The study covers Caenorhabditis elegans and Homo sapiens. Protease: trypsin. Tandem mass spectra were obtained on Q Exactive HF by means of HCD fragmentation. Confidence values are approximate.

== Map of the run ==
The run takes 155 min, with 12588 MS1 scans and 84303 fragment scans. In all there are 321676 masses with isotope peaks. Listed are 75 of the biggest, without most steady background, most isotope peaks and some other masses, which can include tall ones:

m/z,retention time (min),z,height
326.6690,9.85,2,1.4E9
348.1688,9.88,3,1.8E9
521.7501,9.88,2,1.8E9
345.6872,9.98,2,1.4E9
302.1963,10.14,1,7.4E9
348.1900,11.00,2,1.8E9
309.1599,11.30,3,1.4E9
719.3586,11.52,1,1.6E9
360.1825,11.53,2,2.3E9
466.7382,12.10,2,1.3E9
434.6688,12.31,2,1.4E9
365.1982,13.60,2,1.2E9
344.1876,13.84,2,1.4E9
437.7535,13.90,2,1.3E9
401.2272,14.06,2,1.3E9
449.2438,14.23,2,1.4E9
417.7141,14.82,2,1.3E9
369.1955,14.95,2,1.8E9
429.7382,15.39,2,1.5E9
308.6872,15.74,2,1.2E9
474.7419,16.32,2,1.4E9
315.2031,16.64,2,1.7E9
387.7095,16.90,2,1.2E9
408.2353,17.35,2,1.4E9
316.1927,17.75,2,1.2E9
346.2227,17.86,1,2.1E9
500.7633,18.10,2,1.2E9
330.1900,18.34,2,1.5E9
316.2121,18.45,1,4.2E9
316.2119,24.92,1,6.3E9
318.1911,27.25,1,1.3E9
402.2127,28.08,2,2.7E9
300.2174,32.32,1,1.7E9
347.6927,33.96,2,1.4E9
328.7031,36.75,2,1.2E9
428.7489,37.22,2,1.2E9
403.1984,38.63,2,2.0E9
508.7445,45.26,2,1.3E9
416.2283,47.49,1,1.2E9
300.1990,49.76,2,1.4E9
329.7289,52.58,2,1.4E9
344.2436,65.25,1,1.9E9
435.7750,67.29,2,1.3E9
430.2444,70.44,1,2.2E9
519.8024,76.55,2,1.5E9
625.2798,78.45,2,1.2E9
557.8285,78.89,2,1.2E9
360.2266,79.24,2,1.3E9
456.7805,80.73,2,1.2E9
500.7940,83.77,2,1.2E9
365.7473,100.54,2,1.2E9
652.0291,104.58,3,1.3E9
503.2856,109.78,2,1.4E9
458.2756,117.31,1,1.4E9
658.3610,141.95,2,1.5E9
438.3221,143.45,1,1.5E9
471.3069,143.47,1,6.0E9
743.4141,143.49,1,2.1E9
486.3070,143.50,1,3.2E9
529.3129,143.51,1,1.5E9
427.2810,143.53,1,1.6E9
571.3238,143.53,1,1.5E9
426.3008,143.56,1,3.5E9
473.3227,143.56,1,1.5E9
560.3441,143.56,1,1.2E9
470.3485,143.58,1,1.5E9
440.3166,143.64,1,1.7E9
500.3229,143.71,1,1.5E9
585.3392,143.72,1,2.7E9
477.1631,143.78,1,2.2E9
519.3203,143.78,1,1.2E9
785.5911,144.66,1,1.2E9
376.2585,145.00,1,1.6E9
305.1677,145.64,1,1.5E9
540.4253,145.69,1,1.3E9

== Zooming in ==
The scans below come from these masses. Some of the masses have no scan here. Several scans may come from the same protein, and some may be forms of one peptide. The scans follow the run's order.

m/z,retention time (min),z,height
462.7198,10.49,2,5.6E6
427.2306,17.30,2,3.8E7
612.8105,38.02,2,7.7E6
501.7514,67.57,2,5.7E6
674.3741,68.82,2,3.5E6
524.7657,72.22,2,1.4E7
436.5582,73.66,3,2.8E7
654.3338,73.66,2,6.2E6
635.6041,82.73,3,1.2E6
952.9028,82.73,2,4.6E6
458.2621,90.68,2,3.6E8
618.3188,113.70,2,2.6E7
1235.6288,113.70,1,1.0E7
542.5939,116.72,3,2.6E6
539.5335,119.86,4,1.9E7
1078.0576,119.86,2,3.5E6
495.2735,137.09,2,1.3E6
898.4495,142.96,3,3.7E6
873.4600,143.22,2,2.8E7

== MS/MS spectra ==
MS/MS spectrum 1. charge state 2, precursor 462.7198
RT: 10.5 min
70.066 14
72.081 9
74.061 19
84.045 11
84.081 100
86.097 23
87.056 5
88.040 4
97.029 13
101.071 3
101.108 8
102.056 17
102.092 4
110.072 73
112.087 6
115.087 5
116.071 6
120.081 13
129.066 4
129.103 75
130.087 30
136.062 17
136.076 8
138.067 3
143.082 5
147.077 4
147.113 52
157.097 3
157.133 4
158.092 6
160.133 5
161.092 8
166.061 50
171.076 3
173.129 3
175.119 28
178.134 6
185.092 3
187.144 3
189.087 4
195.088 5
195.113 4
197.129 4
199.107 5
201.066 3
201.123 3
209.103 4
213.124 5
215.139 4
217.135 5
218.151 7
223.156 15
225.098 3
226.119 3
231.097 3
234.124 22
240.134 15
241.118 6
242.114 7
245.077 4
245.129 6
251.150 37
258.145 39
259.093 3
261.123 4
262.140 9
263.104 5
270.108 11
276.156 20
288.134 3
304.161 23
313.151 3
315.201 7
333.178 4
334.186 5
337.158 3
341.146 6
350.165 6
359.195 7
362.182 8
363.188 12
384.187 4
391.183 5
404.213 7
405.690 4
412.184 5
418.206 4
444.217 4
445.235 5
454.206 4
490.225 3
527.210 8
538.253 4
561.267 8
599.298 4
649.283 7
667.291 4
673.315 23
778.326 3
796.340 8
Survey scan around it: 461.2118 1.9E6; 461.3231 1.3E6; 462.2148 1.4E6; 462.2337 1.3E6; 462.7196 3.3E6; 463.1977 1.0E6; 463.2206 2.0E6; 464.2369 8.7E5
Ion assignments: 84.08 is imm(K-NH3), 129.10 is y1-H2O, 147.11 is y1, 258.15 is b2, 130.09 is y1-NH3, 276.16 is y2, 102.06 is imm(E), 240.13 is b2-H2O, 120.08 is imm(F), 84.05 is imm(E-H2O), 101.11 is a1, 796.34 is y6, 649.28 is b5, 359.20 is a3, 241.12 is b2-NH3, 391.18 is y3, 454.21 is p-NH3++, 88.04 is imm(D), 667.29 is y5, 538.25 is y4, 778.33 is b6
Shortlist:
* KEEFDEK 0.99
Protein: Hypoxia up-regulated protein 1 (CELE_T14G8.3, Q22515)

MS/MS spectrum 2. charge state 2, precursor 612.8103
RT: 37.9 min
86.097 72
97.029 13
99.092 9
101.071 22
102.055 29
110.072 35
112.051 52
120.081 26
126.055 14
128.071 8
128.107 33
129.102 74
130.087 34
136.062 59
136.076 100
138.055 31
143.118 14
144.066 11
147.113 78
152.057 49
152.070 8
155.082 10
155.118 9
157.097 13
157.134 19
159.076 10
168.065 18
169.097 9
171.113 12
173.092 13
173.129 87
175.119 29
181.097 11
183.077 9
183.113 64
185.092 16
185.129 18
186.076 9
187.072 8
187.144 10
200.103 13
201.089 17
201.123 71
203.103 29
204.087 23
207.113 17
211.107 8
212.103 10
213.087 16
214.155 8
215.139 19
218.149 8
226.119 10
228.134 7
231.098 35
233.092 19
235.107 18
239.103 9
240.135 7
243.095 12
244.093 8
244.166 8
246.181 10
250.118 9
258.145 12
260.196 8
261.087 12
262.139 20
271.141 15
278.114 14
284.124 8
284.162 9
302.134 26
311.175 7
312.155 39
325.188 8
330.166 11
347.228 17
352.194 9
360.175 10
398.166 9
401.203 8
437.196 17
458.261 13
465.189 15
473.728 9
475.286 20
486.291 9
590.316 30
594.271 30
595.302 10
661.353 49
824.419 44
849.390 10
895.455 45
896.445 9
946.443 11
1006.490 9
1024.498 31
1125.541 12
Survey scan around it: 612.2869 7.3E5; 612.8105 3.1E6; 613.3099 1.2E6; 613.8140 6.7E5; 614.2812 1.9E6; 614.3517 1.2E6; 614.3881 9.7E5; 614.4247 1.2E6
Ion assignments: 136.08 is imm(Y), 173.13 is a2, 147.11 is y1, 129.10 is y1-H2O, 201.12 is b2, 183.11 is b2-H2O, 661.35 is y6, 895.46 is y8, 824.42 is y7, 312.16 is b3-H2O, 130.09 is y1-NH3, 1024.50 is y9, 590.32 is y5, 102.06 is imm(E), 302.13 is int(TEA), 101.07 is imm(Q), 475.29 is y4, 347.23 is y3, 458.26 is y4-NH3, 1125.54 is y10, 330.17 is b3, 246.18 is y2, 1006.49 is y9-H2O, 401.20 is b4, 284.12 is int(TEA-H2O)
Shortlist:
* VTEAYADQTVK 0.99
Protein: Hypoxia up-regulated protein 1 (CELE_T14G8.3, Q22515)

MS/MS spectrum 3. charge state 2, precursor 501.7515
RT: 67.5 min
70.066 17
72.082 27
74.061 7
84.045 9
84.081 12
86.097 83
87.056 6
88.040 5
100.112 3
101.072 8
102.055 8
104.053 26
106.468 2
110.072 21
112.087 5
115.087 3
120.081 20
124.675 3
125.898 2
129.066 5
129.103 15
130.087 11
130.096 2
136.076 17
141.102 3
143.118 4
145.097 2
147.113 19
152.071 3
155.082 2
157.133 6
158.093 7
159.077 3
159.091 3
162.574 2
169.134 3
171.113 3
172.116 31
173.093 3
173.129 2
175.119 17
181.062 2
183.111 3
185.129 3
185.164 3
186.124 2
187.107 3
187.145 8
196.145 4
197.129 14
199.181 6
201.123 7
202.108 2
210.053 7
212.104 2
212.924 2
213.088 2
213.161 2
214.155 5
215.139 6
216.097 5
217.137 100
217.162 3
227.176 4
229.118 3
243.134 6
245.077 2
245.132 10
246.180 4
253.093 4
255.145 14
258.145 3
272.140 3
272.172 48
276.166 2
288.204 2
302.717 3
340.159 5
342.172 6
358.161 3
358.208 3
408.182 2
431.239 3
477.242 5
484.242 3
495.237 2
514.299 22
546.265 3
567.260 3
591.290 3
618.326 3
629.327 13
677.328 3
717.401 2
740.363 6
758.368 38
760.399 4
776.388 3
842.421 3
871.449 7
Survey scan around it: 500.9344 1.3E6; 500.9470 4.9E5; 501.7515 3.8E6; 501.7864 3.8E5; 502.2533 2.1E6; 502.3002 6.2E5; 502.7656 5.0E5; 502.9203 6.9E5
Ion assignments: 217.14 is a2, 86.10 is imm(L/I), 272.17 is y2, 758.37 is y6, 104.05 is imm(M), 514.30 is y4, 70.07 is imm(P), 175.12 is y1, 255.15 is y2-NH3, 629.33 is y5, 245.13 is b2, 84.05 is imm(E-H2O), 102.06 is imm(E), 871.45 is y7, 201.12 is int(DL-CO), 158.09 is y1-NH3, 243.13 is int(IE), 740.36 is y6-H2O, 215.14 is int(IE-CO), 88.04 is imm(D), 112.09 is imm(R-NH3), 229.12 is int(DL), 358.16 is int(IED), 245.08 is int(ED)
Shortlist:
* MIEDLEPR 0.99
Protein: Hypoxia up-regulated protein 1 (CELE_T14G8.3, Q22515)

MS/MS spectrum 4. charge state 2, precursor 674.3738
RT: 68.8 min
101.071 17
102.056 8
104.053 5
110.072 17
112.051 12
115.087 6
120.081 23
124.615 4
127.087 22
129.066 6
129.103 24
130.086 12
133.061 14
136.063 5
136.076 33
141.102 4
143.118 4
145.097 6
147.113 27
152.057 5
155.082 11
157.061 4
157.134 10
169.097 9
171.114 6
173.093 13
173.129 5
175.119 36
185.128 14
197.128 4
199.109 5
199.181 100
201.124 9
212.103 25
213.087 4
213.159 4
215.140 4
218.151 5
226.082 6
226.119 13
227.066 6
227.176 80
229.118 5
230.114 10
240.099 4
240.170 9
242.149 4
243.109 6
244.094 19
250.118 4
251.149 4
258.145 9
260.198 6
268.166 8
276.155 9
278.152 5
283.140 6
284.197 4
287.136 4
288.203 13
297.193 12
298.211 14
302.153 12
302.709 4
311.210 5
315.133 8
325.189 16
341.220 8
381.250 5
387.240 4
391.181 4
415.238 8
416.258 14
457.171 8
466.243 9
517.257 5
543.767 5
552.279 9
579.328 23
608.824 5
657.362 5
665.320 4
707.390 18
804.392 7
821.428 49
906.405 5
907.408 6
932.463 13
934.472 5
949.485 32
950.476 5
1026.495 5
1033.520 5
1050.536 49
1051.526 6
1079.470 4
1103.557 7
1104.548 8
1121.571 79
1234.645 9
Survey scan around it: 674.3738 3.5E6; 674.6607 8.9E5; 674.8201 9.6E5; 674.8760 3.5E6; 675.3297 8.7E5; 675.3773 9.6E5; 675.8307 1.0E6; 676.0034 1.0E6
Ion assignments: 199.18 is a2, 227.18 is b2, 1121.57 is y9, 821.43 is y6, 1050.54 is y8, 175.12 is y1, 136.08 is imm(Y), 949.49 is y7, 212.10 is int(TQ-H2O), 579.33 is y4, 707.39 is y5, 101.07 is imm(Q), 416.26 is y3, 185.13 is int(LA), 298.21 is b3, 932.46 is y7-NH3, 173.09 is int(AT), 288.20 is y2, 155.08 is int(AT-H2O), 157.13 is int(LA-CO), 230.11 is int(TQ), 552.28 is y9-H2O++, 1234.65 is y10, 1104.55 is y9-NH3, 804.39 is y6-NH3, 1103.56 is y9-H2O, 243.11 is int(QN), 145.10 is int(AT-CO), 381.25 is b4-H2O, 517.26 is y8-NH3++, 608.82 is y10-H2O++, 242.15 is int(QL)
Shortlist:
* ILATQNQYQLR 0.99
Protein: Annexin (nex-1, G5EEA8)

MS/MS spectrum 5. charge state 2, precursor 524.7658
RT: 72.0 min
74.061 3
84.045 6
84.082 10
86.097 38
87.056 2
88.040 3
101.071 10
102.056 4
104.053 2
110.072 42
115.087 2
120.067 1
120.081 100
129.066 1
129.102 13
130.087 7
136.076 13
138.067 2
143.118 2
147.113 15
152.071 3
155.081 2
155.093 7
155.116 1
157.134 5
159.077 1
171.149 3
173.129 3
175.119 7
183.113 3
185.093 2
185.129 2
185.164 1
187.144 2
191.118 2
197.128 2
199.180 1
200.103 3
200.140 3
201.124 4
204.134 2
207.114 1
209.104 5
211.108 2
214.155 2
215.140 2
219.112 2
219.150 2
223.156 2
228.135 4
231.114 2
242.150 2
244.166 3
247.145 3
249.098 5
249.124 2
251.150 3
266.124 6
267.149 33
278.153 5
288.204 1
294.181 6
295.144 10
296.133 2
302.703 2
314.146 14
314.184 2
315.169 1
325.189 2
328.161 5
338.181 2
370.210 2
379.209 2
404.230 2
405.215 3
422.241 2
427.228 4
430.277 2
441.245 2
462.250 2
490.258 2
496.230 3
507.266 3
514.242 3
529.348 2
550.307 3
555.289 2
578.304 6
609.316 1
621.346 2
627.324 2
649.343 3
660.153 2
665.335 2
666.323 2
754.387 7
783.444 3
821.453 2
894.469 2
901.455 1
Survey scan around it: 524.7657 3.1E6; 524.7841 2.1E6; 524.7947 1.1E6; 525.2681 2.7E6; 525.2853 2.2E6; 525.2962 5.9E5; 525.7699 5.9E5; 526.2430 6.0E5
Ion assignments: 120.08 is imm(F), 110.07 is imm(H), 86.10 is imm(L/I), 267.15 is a2, 314.15 is y3, 101.07 is imm(Q), 295.14 is b2, 754.39 is y7, 84.05 is imm(Q-NH3), 209.10 is int(HA), 328.16 is int(AQQ), 427.23 is y4, 507.27 is int(QQLH), 200.10 is int(AQ), 251.15 is int(LH), 88.04 is y1-H2O, 665.34 is y6-H2O, 296.13 is y3-H2O, 191.12 is int(FA-CO), 242.15 is int(QL), 379.21 is int(QLH), 555.29 is y5, 214.16 is int(QL-CO), 441.25 is int(AQQL), 666.32 is y6-NH3, 219.11 is int(FA), 223.16 is int(LH-CO), 370.21 is int(QQL), 901.46 is y8, 159.08 is y2-H2O
Shortlist:
* FFAQQLHAS 0.65
Protein: Annexin (nex-1, G5EEA8), if the peptide is right

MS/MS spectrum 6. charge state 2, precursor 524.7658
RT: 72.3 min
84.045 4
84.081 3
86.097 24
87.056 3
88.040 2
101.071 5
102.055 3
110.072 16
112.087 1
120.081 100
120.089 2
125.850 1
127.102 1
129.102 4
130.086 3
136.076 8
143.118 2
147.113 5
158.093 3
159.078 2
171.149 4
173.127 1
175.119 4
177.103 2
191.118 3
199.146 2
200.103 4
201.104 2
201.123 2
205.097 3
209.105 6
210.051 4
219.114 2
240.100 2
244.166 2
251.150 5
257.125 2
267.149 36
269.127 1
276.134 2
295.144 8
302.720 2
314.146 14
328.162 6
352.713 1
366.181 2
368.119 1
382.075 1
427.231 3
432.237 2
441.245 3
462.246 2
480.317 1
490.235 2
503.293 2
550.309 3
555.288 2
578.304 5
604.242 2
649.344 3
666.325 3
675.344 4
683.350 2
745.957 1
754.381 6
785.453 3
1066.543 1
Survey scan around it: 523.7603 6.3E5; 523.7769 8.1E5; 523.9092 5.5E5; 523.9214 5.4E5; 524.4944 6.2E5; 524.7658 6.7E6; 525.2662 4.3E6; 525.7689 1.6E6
Ion assignments: 120.08 is imm(F), 267.15 is a2, 86.10 is imm(L/I), 110.07 is imm(H), 314.15 is y3, 295.14 is b2, 328.16 is int(AQQ), 209.11 is int(HA), 754.38 is y7, 101.07 is imm(Q), 251.15 is int(LH), 84.05 is imm(Q-NH3), 200.10 is int(AQ), 427.23 is y4, 191.12 is int(FA-CO), 441.25 is int(AQQL), 666.33 is y6-NH3, 555.29 is y5, 366.18 is b3, 88.04 is y1-H2O, 683.35 is y6, 219.11 is int(FA), 257.13 is int(QQ), 159.08 is y2-H2O
Shortlist:
* FFAQQLHAS 0.75
Protein: Annexin (nex-1, G5EEA8), if the peptide is right

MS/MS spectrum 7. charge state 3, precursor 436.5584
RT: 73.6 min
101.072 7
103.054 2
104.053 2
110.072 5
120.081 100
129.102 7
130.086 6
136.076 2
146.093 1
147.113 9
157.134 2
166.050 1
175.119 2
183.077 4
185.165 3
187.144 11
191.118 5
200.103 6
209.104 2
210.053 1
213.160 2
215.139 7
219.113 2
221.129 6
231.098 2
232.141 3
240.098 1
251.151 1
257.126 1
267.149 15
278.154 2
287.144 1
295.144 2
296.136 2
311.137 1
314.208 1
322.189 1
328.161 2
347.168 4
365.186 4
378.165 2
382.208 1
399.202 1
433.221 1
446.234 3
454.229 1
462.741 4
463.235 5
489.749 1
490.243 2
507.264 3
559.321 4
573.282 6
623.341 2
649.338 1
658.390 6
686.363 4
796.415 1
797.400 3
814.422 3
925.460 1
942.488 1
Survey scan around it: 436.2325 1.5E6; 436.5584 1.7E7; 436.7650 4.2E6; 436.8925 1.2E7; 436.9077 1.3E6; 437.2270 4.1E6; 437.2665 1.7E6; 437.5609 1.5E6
Ion assignments: 120.08 is imm(F), 267.15 is a2, 147.11 is y1, 129.10 is y1-H2O, 101.07 is imm(Q), 200.10 is int(AQ), 573.28 is y5, 130.09 is y1-NH3, 463.24 is b8-H2O++, 191.12 is int(FA-CO), 110.07 is imm(H), 686.36 is y6, 462.74 is y8-H2O++, 365.19 is y3, 814.42 is y7, 797.40 is y7-NH3, 507.26 is y9++, 209.10 is int(HA), 219.11 is int(FA), 328.16 is int(AQQ), 295.14 is b2, 278.15 is y2, 104.05 is imm(M), 296.14 is int(HAS), 796.42 is y7-H2O, 925.46 is b8-H2O, 251.15 is int(LH), 399.20 is y7-NH3++, 942.49 is y8, 322.19 is int(LHA), 287.14 is y5++, 257.13 is int(QQ)
Shortlist:
* FFAQQLHASMK 0.99
Protein: Annexin (nex-1, G5EEA8)

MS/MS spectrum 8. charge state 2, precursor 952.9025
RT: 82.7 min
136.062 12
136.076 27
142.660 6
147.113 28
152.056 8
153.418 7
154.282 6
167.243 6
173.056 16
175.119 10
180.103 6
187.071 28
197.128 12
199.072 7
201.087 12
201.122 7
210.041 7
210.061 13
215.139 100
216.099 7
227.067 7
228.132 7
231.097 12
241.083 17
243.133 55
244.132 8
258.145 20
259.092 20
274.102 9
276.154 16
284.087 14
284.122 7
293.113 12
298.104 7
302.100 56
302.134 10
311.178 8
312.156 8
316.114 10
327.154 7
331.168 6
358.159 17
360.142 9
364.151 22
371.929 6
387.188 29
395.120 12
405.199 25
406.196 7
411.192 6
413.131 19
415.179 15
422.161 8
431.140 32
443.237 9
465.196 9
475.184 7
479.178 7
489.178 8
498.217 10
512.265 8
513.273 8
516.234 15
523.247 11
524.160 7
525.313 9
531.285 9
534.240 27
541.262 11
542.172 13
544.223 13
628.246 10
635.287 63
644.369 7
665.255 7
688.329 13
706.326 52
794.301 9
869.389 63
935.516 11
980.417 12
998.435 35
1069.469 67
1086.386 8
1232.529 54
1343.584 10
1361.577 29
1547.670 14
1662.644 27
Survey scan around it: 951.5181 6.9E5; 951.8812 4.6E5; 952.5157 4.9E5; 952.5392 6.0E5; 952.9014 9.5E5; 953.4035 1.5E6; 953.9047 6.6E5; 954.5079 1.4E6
Ion assignments: 215.14 is a2, 1069.47 is y9, 869.39 is y7, 635.29 is y5, 302.10 is int(EDG), 243.13 is b2, 1232.53 is y10, 706.33 is y6, 998.44 is y8, 431.14 is int(EDGE), 387.19 is y3-H2O, 1361.58 is y11, 187.07 is int(GE), 147.11 is y1, 534.24 is y4, 1662.64 is y14, 136.08 is imm(Y), 405.20 is y3, 364.15 is int(EYA), 259.09 is int(EE), 258.15 is y2-H2O, 241.08 is int(EE-H2O), 358.16 is b3, 276.15 is y2, 173.06 is int(DG), 516.23 is y4-H2O, 415.18 is b4, 284.09 is int(EDG-H2O), 544.22 is b5, 980.42 is y8-H2O, 293.11 is int(EY), 231.10 is int(TE), 201.09 is int(AE), 316.11 is int(GEE), 302.13 is int(ATE), 465.20 is int(EYAT), 360.14 is int(TEE), 489.18 is int(TEEE), 479.18 is int(GEEY), 284.12 is int(ATE-H2O), 298.10 is int(GEE-H2O)
Shortlist:
* LEDGEEYAEYATEEEK 0.99
Protein: Hypoxia up-regulated protein 1 (CELE_T14G8.3, Q22515)

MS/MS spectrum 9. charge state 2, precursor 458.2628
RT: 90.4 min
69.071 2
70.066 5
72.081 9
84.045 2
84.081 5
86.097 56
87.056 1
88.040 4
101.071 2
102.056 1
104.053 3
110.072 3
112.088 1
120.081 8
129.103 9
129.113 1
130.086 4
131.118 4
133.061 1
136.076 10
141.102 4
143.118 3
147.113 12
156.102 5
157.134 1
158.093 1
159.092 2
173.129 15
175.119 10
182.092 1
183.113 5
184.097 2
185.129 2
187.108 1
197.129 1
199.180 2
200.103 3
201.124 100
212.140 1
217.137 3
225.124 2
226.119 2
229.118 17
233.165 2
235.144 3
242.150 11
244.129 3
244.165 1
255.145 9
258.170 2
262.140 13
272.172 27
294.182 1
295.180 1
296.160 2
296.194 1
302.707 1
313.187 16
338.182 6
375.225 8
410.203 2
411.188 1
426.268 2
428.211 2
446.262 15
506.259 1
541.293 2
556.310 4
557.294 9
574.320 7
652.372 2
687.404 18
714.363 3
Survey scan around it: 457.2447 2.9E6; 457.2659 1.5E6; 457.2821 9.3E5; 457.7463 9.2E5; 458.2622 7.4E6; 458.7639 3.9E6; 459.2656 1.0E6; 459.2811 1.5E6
Ion assignments: 201.12 is a2, 86.10 is imm(L/I), 687.40 is y6, 229.12 is b2, 313.19 is int(IQA), 446.26 is y4, 262.14 is y2, 147.11 is y1, 242.15 is int(IQ), 129.10 is y1-H2O, 557.29 is y5-NH3, 375.23 is y3, 574.32 is y5, 84.08 is imm(K-NH3), 130.09 is y1-NH3, 88.04 is a1, 556.31 is y5-H2O, 244.13 is y2-H2O, 200.10 is int(QA), 428.21 is int(QALD), 84.05 is imm(Q-NH3), 185.13 is int(AL), 541.29 is b5, 426.27 is int(IIQA), 101.07 is imm(Q), 157.13 is int(AL-CO)
Shortlist:
* DIIQALDK 0.99
Protein: Annexin (nex-1, G5EEA8)

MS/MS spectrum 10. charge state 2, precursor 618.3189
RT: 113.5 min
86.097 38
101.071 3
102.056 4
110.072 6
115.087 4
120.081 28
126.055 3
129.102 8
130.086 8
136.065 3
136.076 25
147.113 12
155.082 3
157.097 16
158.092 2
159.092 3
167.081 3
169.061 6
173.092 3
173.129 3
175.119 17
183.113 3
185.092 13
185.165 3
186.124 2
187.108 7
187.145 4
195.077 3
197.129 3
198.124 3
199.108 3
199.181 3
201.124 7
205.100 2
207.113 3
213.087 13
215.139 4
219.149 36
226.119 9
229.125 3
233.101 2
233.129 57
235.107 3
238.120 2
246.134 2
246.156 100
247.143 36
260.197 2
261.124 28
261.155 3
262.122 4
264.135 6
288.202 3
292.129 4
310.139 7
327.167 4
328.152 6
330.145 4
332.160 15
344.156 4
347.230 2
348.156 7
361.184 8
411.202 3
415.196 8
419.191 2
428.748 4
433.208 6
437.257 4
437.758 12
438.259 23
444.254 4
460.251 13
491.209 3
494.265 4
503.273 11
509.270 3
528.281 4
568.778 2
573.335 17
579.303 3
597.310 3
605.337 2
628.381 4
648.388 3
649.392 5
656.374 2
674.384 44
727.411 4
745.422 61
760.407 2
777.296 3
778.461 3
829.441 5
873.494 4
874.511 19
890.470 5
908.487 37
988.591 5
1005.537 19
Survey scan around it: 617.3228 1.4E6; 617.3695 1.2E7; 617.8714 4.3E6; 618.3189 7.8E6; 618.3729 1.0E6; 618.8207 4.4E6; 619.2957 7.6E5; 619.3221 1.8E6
Ion assignments: 246.16 is y2, 745.42 is y7, 233.13 is int(PY-CO), 674.38 is y6, 86.10 is imm(L/I), 908.49 is y8, 261.12 is int(PY), 136.08 is imm(Y), 1005.54 is y9, 573.34 is y5, 175.12 is y1, 157.10 is int(SP-CO), 332.16 is int(PYA), 213.09 is b2-H2O, 460.25 is y4, 185.09 is int(SP), 503.27 is y9++, 361.18 is y3, 310.14 is b3-H2O, 348.16 is int(SPY), 328.15 is b3, 433.21 is int(PYAT), 890.47 is y8-H2O, 494.27 is y9-H2O++, 330.15 is int(SPY-H2O), 215.14 is int(TI), 344.16 is y3-NH3, 727.41 is y7-H2O, 187.15 is int(TI-CO), 235.11 is int(YA), 491.21 is b4, 155.08 is int(AT-H2O), 207.11 is int(YA-CO), 167.08 is int(SP-H2O), 173.09 is int(AT), 197.13 is int(TI-H2O), 158.09 is y1-NH3, 419.19 is int(SPYA), 656.37 is y6-H2O
Shortlist:
* (ac)-TSPYATIVDAR 0.99
Protein: Annexin (nex-1, G5EEA8)

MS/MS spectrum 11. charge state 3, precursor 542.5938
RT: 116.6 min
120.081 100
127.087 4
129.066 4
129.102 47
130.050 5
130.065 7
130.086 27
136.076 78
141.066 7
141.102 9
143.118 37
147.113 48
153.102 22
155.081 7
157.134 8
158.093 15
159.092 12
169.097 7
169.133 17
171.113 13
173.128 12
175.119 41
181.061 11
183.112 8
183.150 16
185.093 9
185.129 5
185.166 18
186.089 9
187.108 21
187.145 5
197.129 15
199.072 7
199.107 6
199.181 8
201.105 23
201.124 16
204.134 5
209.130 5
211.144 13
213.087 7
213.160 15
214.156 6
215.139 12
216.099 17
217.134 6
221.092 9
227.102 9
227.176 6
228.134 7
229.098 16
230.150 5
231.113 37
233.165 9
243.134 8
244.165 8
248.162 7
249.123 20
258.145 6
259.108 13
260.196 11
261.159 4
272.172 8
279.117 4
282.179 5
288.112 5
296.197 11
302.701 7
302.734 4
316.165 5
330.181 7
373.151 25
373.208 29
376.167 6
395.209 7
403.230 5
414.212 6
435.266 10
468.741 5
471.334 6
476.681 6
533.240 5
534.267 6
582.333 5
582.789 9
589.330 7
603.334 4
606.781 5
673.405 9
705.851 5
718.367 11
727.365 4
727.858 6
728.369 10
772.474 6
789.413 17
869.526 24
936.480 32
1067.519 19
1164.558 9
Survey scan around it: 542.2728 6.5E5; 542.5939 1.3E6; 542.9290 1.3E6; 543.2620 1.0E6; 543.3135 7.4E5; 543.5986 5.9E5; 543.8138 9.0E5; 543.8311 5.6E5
Ion assignments: 120.08 is imm(F), 175.12 is y1, 936.48 is y7, 373.15 is b3-H2O, 249.12 is a2, 1067.52 is y8, 789.41 is y6, 158.09 is y1-NH3, 259.11 is b2-H2O, 718.37 is y5, 582.79 is y9++, 1164.56 is y9, 589.33 is y4, 395.21 is y6++, 534.27 is y8++, 376.17 is int(PMF), 468.74 is y7++, 403.23 is y3
Shortlist:
* EFNAPMFAEK(cm)IDR 0.75
Protein: Annexin (nex-1, G5EEA8), if the peptide is right

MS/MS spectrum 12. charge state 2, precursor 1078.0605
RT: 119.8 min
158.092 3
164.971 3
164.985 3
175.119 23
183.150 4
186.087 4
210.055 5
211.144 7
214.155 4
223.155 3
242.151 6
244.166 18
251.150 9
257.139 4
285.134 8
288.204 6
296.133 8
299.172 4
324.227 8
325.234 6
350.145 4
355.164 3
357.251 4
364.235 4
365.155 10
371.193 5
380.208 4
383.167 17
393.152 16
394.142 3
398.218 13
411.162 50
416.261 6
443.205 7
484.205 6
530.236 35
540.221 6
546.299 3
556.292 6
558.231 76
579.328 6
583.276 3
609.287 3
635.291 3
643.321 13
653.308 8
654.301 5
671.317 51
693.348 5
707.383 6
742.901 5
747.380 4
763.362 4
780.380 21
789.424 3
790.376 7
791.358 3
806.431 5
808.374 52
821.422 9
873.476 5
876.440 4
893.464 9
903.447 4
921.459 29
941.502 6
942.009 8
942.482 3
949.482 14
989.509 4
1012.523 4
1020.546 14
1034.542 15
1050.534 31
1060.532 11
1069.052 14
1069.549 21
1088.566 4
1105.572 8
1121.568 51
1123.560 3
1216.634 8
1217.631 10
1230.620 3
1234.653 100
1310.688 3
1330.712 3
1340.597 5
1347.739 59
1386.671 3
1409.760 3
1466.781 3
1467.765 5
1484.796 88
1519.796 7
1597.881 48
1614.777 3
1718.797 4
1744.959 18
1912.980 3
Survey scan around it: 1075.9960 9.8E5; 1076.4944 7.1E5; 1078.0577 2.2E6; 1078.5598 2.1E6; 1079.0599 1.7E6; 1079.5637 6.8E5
Against scan 4, this peptide measures about 807.37 Da heavier. Recurring here: that scan's y3, y4, y5, y6, y7, y8, y9 and y10. Moved by the same mass: scan 4's b2 to 1034.54 (b9 here), b3 to 1105.57 (b10 here).
Ion assignments: 1234.65 is y10, 1484.80 is y12, 558.23 is b5, 1347.74 is y11, 808.37 is b7, 671.32 is b6, 1121.57 is y9, 411.16 is b4, 1597.88 is y13, 530.24 is a5, 1050.53 is y8, 921.46 is b8, 175.12 is y1, 1069.55 is p-NH3++, 780.38 is b14-NH3++, 1744.96 is y14, 383.17 is a4, 393.15 is b4-H2O, 1034.54 is b9, 1020.55 is y17++, 949.48 is y7, 1069.05 is p-H2O++, 398.22 is int(HFL), 643.32 is a6, 1217.63 is y10-NH3, 893.46 is a8, 821.42 is y6, 251.15 is int(LH), 296.13 is int(GTH), 1105.57 is b10, 285.13 is int(HF), 1216.63 is y10-H2O, 942.01 is y15++ isotope, 653.31 is b6-H2O, 443.21 is int(GTHF), 540.22 is b5-H2O, 579.33 is y4, 288.20 is y2, 242.15 is int(QL), 941.50 is y15++, 416.26 is y3, 707.38 is y5, 1467.77 is y12-NH3, 742.90 is y12++, 903.45 is b8-H2O, 364.24 is int(LHI), 214.16 is int(QL-CO), 257.14 is int(HF-CO), 1330.71 is y11-NH3, 223.16 is int(LH-CO), 158.09 is y1-NH3, 1466.78 is y12-H2O
Shortlist:
* DGTHFLHILATQNQYQLR 0.99
Protein: Annexin (nex-1, G5EEA8)

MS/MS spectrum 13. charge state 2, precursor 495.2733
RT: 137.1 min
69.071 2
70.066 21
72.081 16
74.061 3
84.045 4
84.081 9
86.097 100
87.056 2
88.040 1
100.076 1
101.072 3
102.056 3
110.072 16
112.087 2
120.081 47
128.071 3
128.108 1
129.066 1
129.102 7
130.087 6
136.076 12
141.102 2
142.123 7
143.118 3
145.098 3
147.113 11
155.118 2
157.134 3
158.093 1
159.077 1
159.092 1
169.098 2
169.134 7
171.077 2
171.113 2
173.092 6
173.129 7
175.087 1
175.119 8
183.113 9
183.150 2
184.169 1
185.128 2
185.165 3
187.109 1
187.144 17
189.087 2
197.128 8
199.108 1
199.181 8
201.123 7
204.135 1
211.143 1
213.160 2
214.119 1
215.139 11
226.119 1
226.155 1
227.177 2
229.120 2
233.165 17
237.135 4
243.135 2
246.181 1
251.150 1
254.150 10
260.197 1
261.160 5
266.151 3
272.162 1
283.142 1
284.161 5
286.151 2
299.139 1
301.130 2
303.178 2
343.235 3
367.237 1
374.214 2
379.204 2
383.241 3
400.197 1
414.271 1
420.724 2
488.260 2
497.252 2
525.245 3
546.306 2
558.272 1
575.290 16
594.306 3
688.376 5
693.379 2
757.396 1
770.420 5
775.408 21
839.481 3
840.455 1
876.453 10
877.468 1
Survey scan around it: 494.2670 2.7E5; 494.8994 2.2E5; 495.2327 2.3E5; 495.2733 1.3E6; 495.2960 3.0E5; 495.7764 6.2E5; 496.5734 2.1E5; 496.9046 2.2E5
Ion assignments: 86.10 is imm(L/I), 775.41 is y7, 187.14 is a2, 575.29 is y5, 215.14 is b2, 876.45 is y8, 175.12 is y1, 197.13 is b2-H2O, 284.16 is b3-H2O, 688.38 is y6, 84.05 is imm(Q-NH3), 101.07 is imm(Q), 74.06 is imm(T), 112.09 is imm(R-NH3), 488.26 is y4, 286.15 is y2-NH3, 374.21 is y3, 379.20 is y7-H2O++, 87.06 is imm(N), 303.18 is y2, 158.09 is y1-NH3, 757.40 is y7-H2O
Shortlist:
* ITSISNAQR 0.99
Protein: Annexin (nex-1, G5EEA8)

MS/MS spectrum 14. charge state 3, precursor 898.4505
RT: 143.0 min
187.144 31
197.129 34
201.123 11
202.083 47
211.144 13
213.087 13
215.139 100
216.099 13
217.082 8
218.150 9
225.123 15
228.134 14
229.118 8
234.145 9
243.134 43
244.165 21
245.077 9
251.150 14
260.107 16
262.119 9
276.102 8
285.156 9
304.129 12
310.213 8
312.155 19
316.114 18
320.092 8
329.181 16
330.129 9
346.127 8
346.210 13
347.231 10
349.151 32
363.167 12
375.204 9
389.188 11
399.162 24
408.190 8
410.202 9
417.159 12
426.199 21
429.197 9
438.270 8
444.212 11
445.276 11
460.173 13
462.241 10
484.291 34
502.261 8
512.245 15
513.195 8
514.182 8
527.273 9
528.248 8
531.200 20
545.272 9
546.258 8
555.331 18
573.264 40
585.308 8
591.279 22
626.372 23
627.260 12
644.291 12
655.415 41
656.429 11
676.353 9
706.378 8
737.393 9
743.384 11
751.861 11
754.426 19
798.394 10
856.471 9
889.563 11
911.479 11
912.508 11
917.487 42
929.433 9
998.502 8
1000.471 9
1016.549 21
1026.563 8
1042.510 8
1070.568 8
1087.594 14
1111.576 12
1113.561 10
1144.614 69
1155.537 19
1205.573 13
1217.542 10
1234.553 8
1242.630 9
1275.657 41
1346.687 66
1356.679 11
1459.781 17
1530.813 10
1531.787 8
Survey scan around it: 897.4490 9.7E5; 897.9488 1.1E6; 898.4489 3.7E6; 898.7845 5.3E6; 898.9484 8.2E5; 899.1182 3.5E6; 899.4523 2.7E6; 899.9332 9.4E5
Ion assignments: 215.14 is a2, 1144.61 is y11, 1346.69 is y13, 202.08 is int(SN), 243.13 is b2, 917.49 is y8, 1275.66 is y12, 573.26 is b5-H2O, 484.29 is y4, 349.15 is int(SNF), 626.37 is y6, 591.28 is b5, 1016.55 is y9, 426.20 is b4-H2O, 754.43 is y7, 312.16 is b3-H2O, 316.11 is int(DEA), 555.33 is y5, 1459.78 is y14, 329.18 is int(LNT), 260.11 is int(AMG), 225.12 is b2-H2O, 1087.59 is y10, 251.15 is int(HL), 228.13 is int(LN), 216.10 is int(NT), 363.17 is int(YQA), 201.12 is int(IS), 444.21 is b4, 1217.54 is b11-NH3, 1530.81 is y15, 347.23 is y3, 737.39 is y7-NH3, 245.08 is int(DE), 234.15 is y2, 375.20 is int(NFL), 429.20 is int(DEAI), 262.12 is int(NF), 1234.55 is b11, 1070.57 is y10-NH3, 346.13 is int(TDE), 217.08 is int(TD)
Shortlist:
* EISNFLNTDEAIAMGAVYQAAHLSK 0.99
Protein: Hypoxia up-regulated protein 1 (CELE_T14G8.3, Q22515)

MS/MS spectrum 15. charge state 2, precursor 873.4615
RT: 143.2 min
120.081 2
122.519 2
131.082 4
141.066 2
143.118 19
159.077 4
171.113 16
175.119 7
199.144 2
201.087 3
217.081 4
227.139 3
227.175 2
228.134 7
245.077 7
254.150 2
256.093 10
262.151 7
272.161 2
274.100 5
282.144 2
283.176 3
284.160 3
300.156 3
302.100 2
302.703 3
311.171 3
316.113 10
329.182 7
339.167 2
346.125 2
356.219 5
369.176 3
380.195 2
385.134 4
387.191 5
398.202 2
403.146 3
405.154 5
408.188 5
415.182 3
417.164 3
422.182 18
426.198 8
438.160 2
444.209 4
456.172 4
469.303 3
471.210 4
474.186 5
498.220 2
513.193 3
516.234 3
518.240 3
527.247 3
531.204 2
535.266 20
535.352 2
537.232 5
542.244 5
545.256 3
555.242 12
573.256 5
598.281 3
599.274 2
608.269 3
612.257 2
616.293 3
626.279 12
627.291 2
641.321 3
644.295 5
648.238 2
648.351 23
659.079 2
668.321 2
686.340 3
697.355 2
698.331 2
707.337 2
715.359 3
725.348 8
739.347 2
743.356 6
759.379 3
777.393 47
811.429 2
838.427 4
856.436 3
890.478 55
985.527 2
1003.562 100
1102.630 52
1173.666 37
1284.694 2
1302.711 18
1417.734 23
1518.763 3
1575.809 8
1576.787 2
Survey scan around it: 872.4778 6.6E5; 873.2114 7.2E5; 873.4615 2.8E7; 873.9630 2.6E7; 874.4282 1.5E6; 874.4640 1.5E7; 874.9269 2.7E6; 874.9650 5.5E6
Ion assignments: 1003.56 is y8, 890.48 is y7, 1102.63 is y9, 777.39 is y6, 1173.67 is y10, 1417.73 is y12, 648.35 is y5, 535.27 is y4, 143.12 is a2, 422.18 is y3, 1302.71 is y11, 171.11 is b2, 626.28 is b7-H2O, 555.24 is b6-H2O, 316.11 is int(DEA), 1575.81 is y14, 426.20 is b5-H2O, 725.35 is b8-H2O, 175.12 is y1, 245.08 is int(DE), 329.18 is b4, 262.15 is y2, 228.13 is b3, 743.36 is b8, 573.26 is b6, 644.30 is b7, 356.22 is int(LIE), 387.19 is int(LGTD), 405.15 is y3-NH3, 131.08 is int(GT-CO), 159.08 is int(GT), 217.08 is int(TD), 444.21 is b5, 838.43 is b9-H2O, 415.18 is int(DEAV), 311.17 is b4-H2O, 403.15 is int(GTDE), 856.44 is b9, 545.26 is a6, 417.16 is int(TDEA), 300.16 is int(EAV), 759.38 is y6-H2O, 201.09 is int(EA), 715.36 is a8, 518.24 is y4-NH3, 616.29 is a7, 469.30 is int(LIEI), 282.14 is int(EAV-H2O), 254.15 is int(LGT-H2O), 346.13 is int(TDE), 1284.69 is y11-H2O, 141.07 is int(GT-H2O), 227.18 is int(LI), 272.16 is int(LGT)
Shortlist:
* GLGTDEAVLIEILC(cam)SR 0.99
Protein: Annexin (nex-1, G5EEA8)

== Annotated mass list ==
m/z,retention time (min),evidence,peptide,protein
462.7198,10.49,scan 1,KEEFDEK,Hypoxia up-regulated protein 1 (Q22515)
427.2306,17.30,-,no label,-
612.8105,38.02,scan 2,VTEAYADQTVK,Hypoxia up-regulated protein 1 (Q22515)
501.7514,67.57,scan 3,MIEDLEPR,Hypoxia up-regulated protein 1 (Q22515)
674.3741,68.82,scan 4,ILATQNQYQLR,nex-1
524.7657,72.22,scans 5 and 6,FFAQQLHAS (uncertain),"nex-1, if the peptide is right"
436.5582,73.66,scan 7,FFAQQLHASMK,nex-1
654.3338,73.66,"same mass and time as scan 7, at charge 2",FFAQQLHASMK,nex-1
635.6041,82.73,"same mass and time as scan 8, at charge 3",LEDGEEYAEYATEEEK,Hypoxia up-regulated protein 1 (Q22515)
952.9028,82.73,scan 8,LEDGEEYAEYATEEEK,Hypoxia up-regulated protein 1 (Q22515)
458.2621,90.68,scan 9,DIIQALDK,nex-1
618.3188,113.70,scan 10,(ac)-TSPYATIVDAR,nex-1
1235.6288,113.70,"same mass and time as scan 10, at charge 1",(ac)-TSPYATIVDAR,nex-1
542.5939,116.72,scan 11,EFNAPMFAEK(cm)IDR (uncertain),"nex-1, if the peptide is right"
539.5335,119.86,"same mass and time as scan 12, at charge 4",DGTHFLHILATQNQYQLR,nex-1
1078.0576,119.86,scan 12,DGTHFLHILATQNQYQLR,nex-1
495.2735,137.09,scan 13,ITSISNAQR,nex-1
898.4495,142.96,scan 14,EISNFLNTDEAIAMGAVYQAAHLSK,Hypoxia up-regulated protein 1 (Q22515)
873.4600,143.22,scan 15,GLGTDEAVLIEILC(cam)SR,nex-1

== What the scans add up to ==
- Scans 1, 2, 3, 8 and 14: 5 peptides of Hypoxia up-regulated protein 1 (CELE_T14G8.3, Q22515). These scans cover residues 152-162, 343-350, 396-420, 684-699 and 723-729 of its 921 residues.
- Scans 4, 7, 9, 10, 12, 13 and 15: 7 peptides of Annexin (nex-1, G5EEA8). These scans cover residues 2-12, 39-47, 61-68, 99-114, 188-205 and 248-258 of its 322 residues. Scans 5, 6 and 11 may belong here too.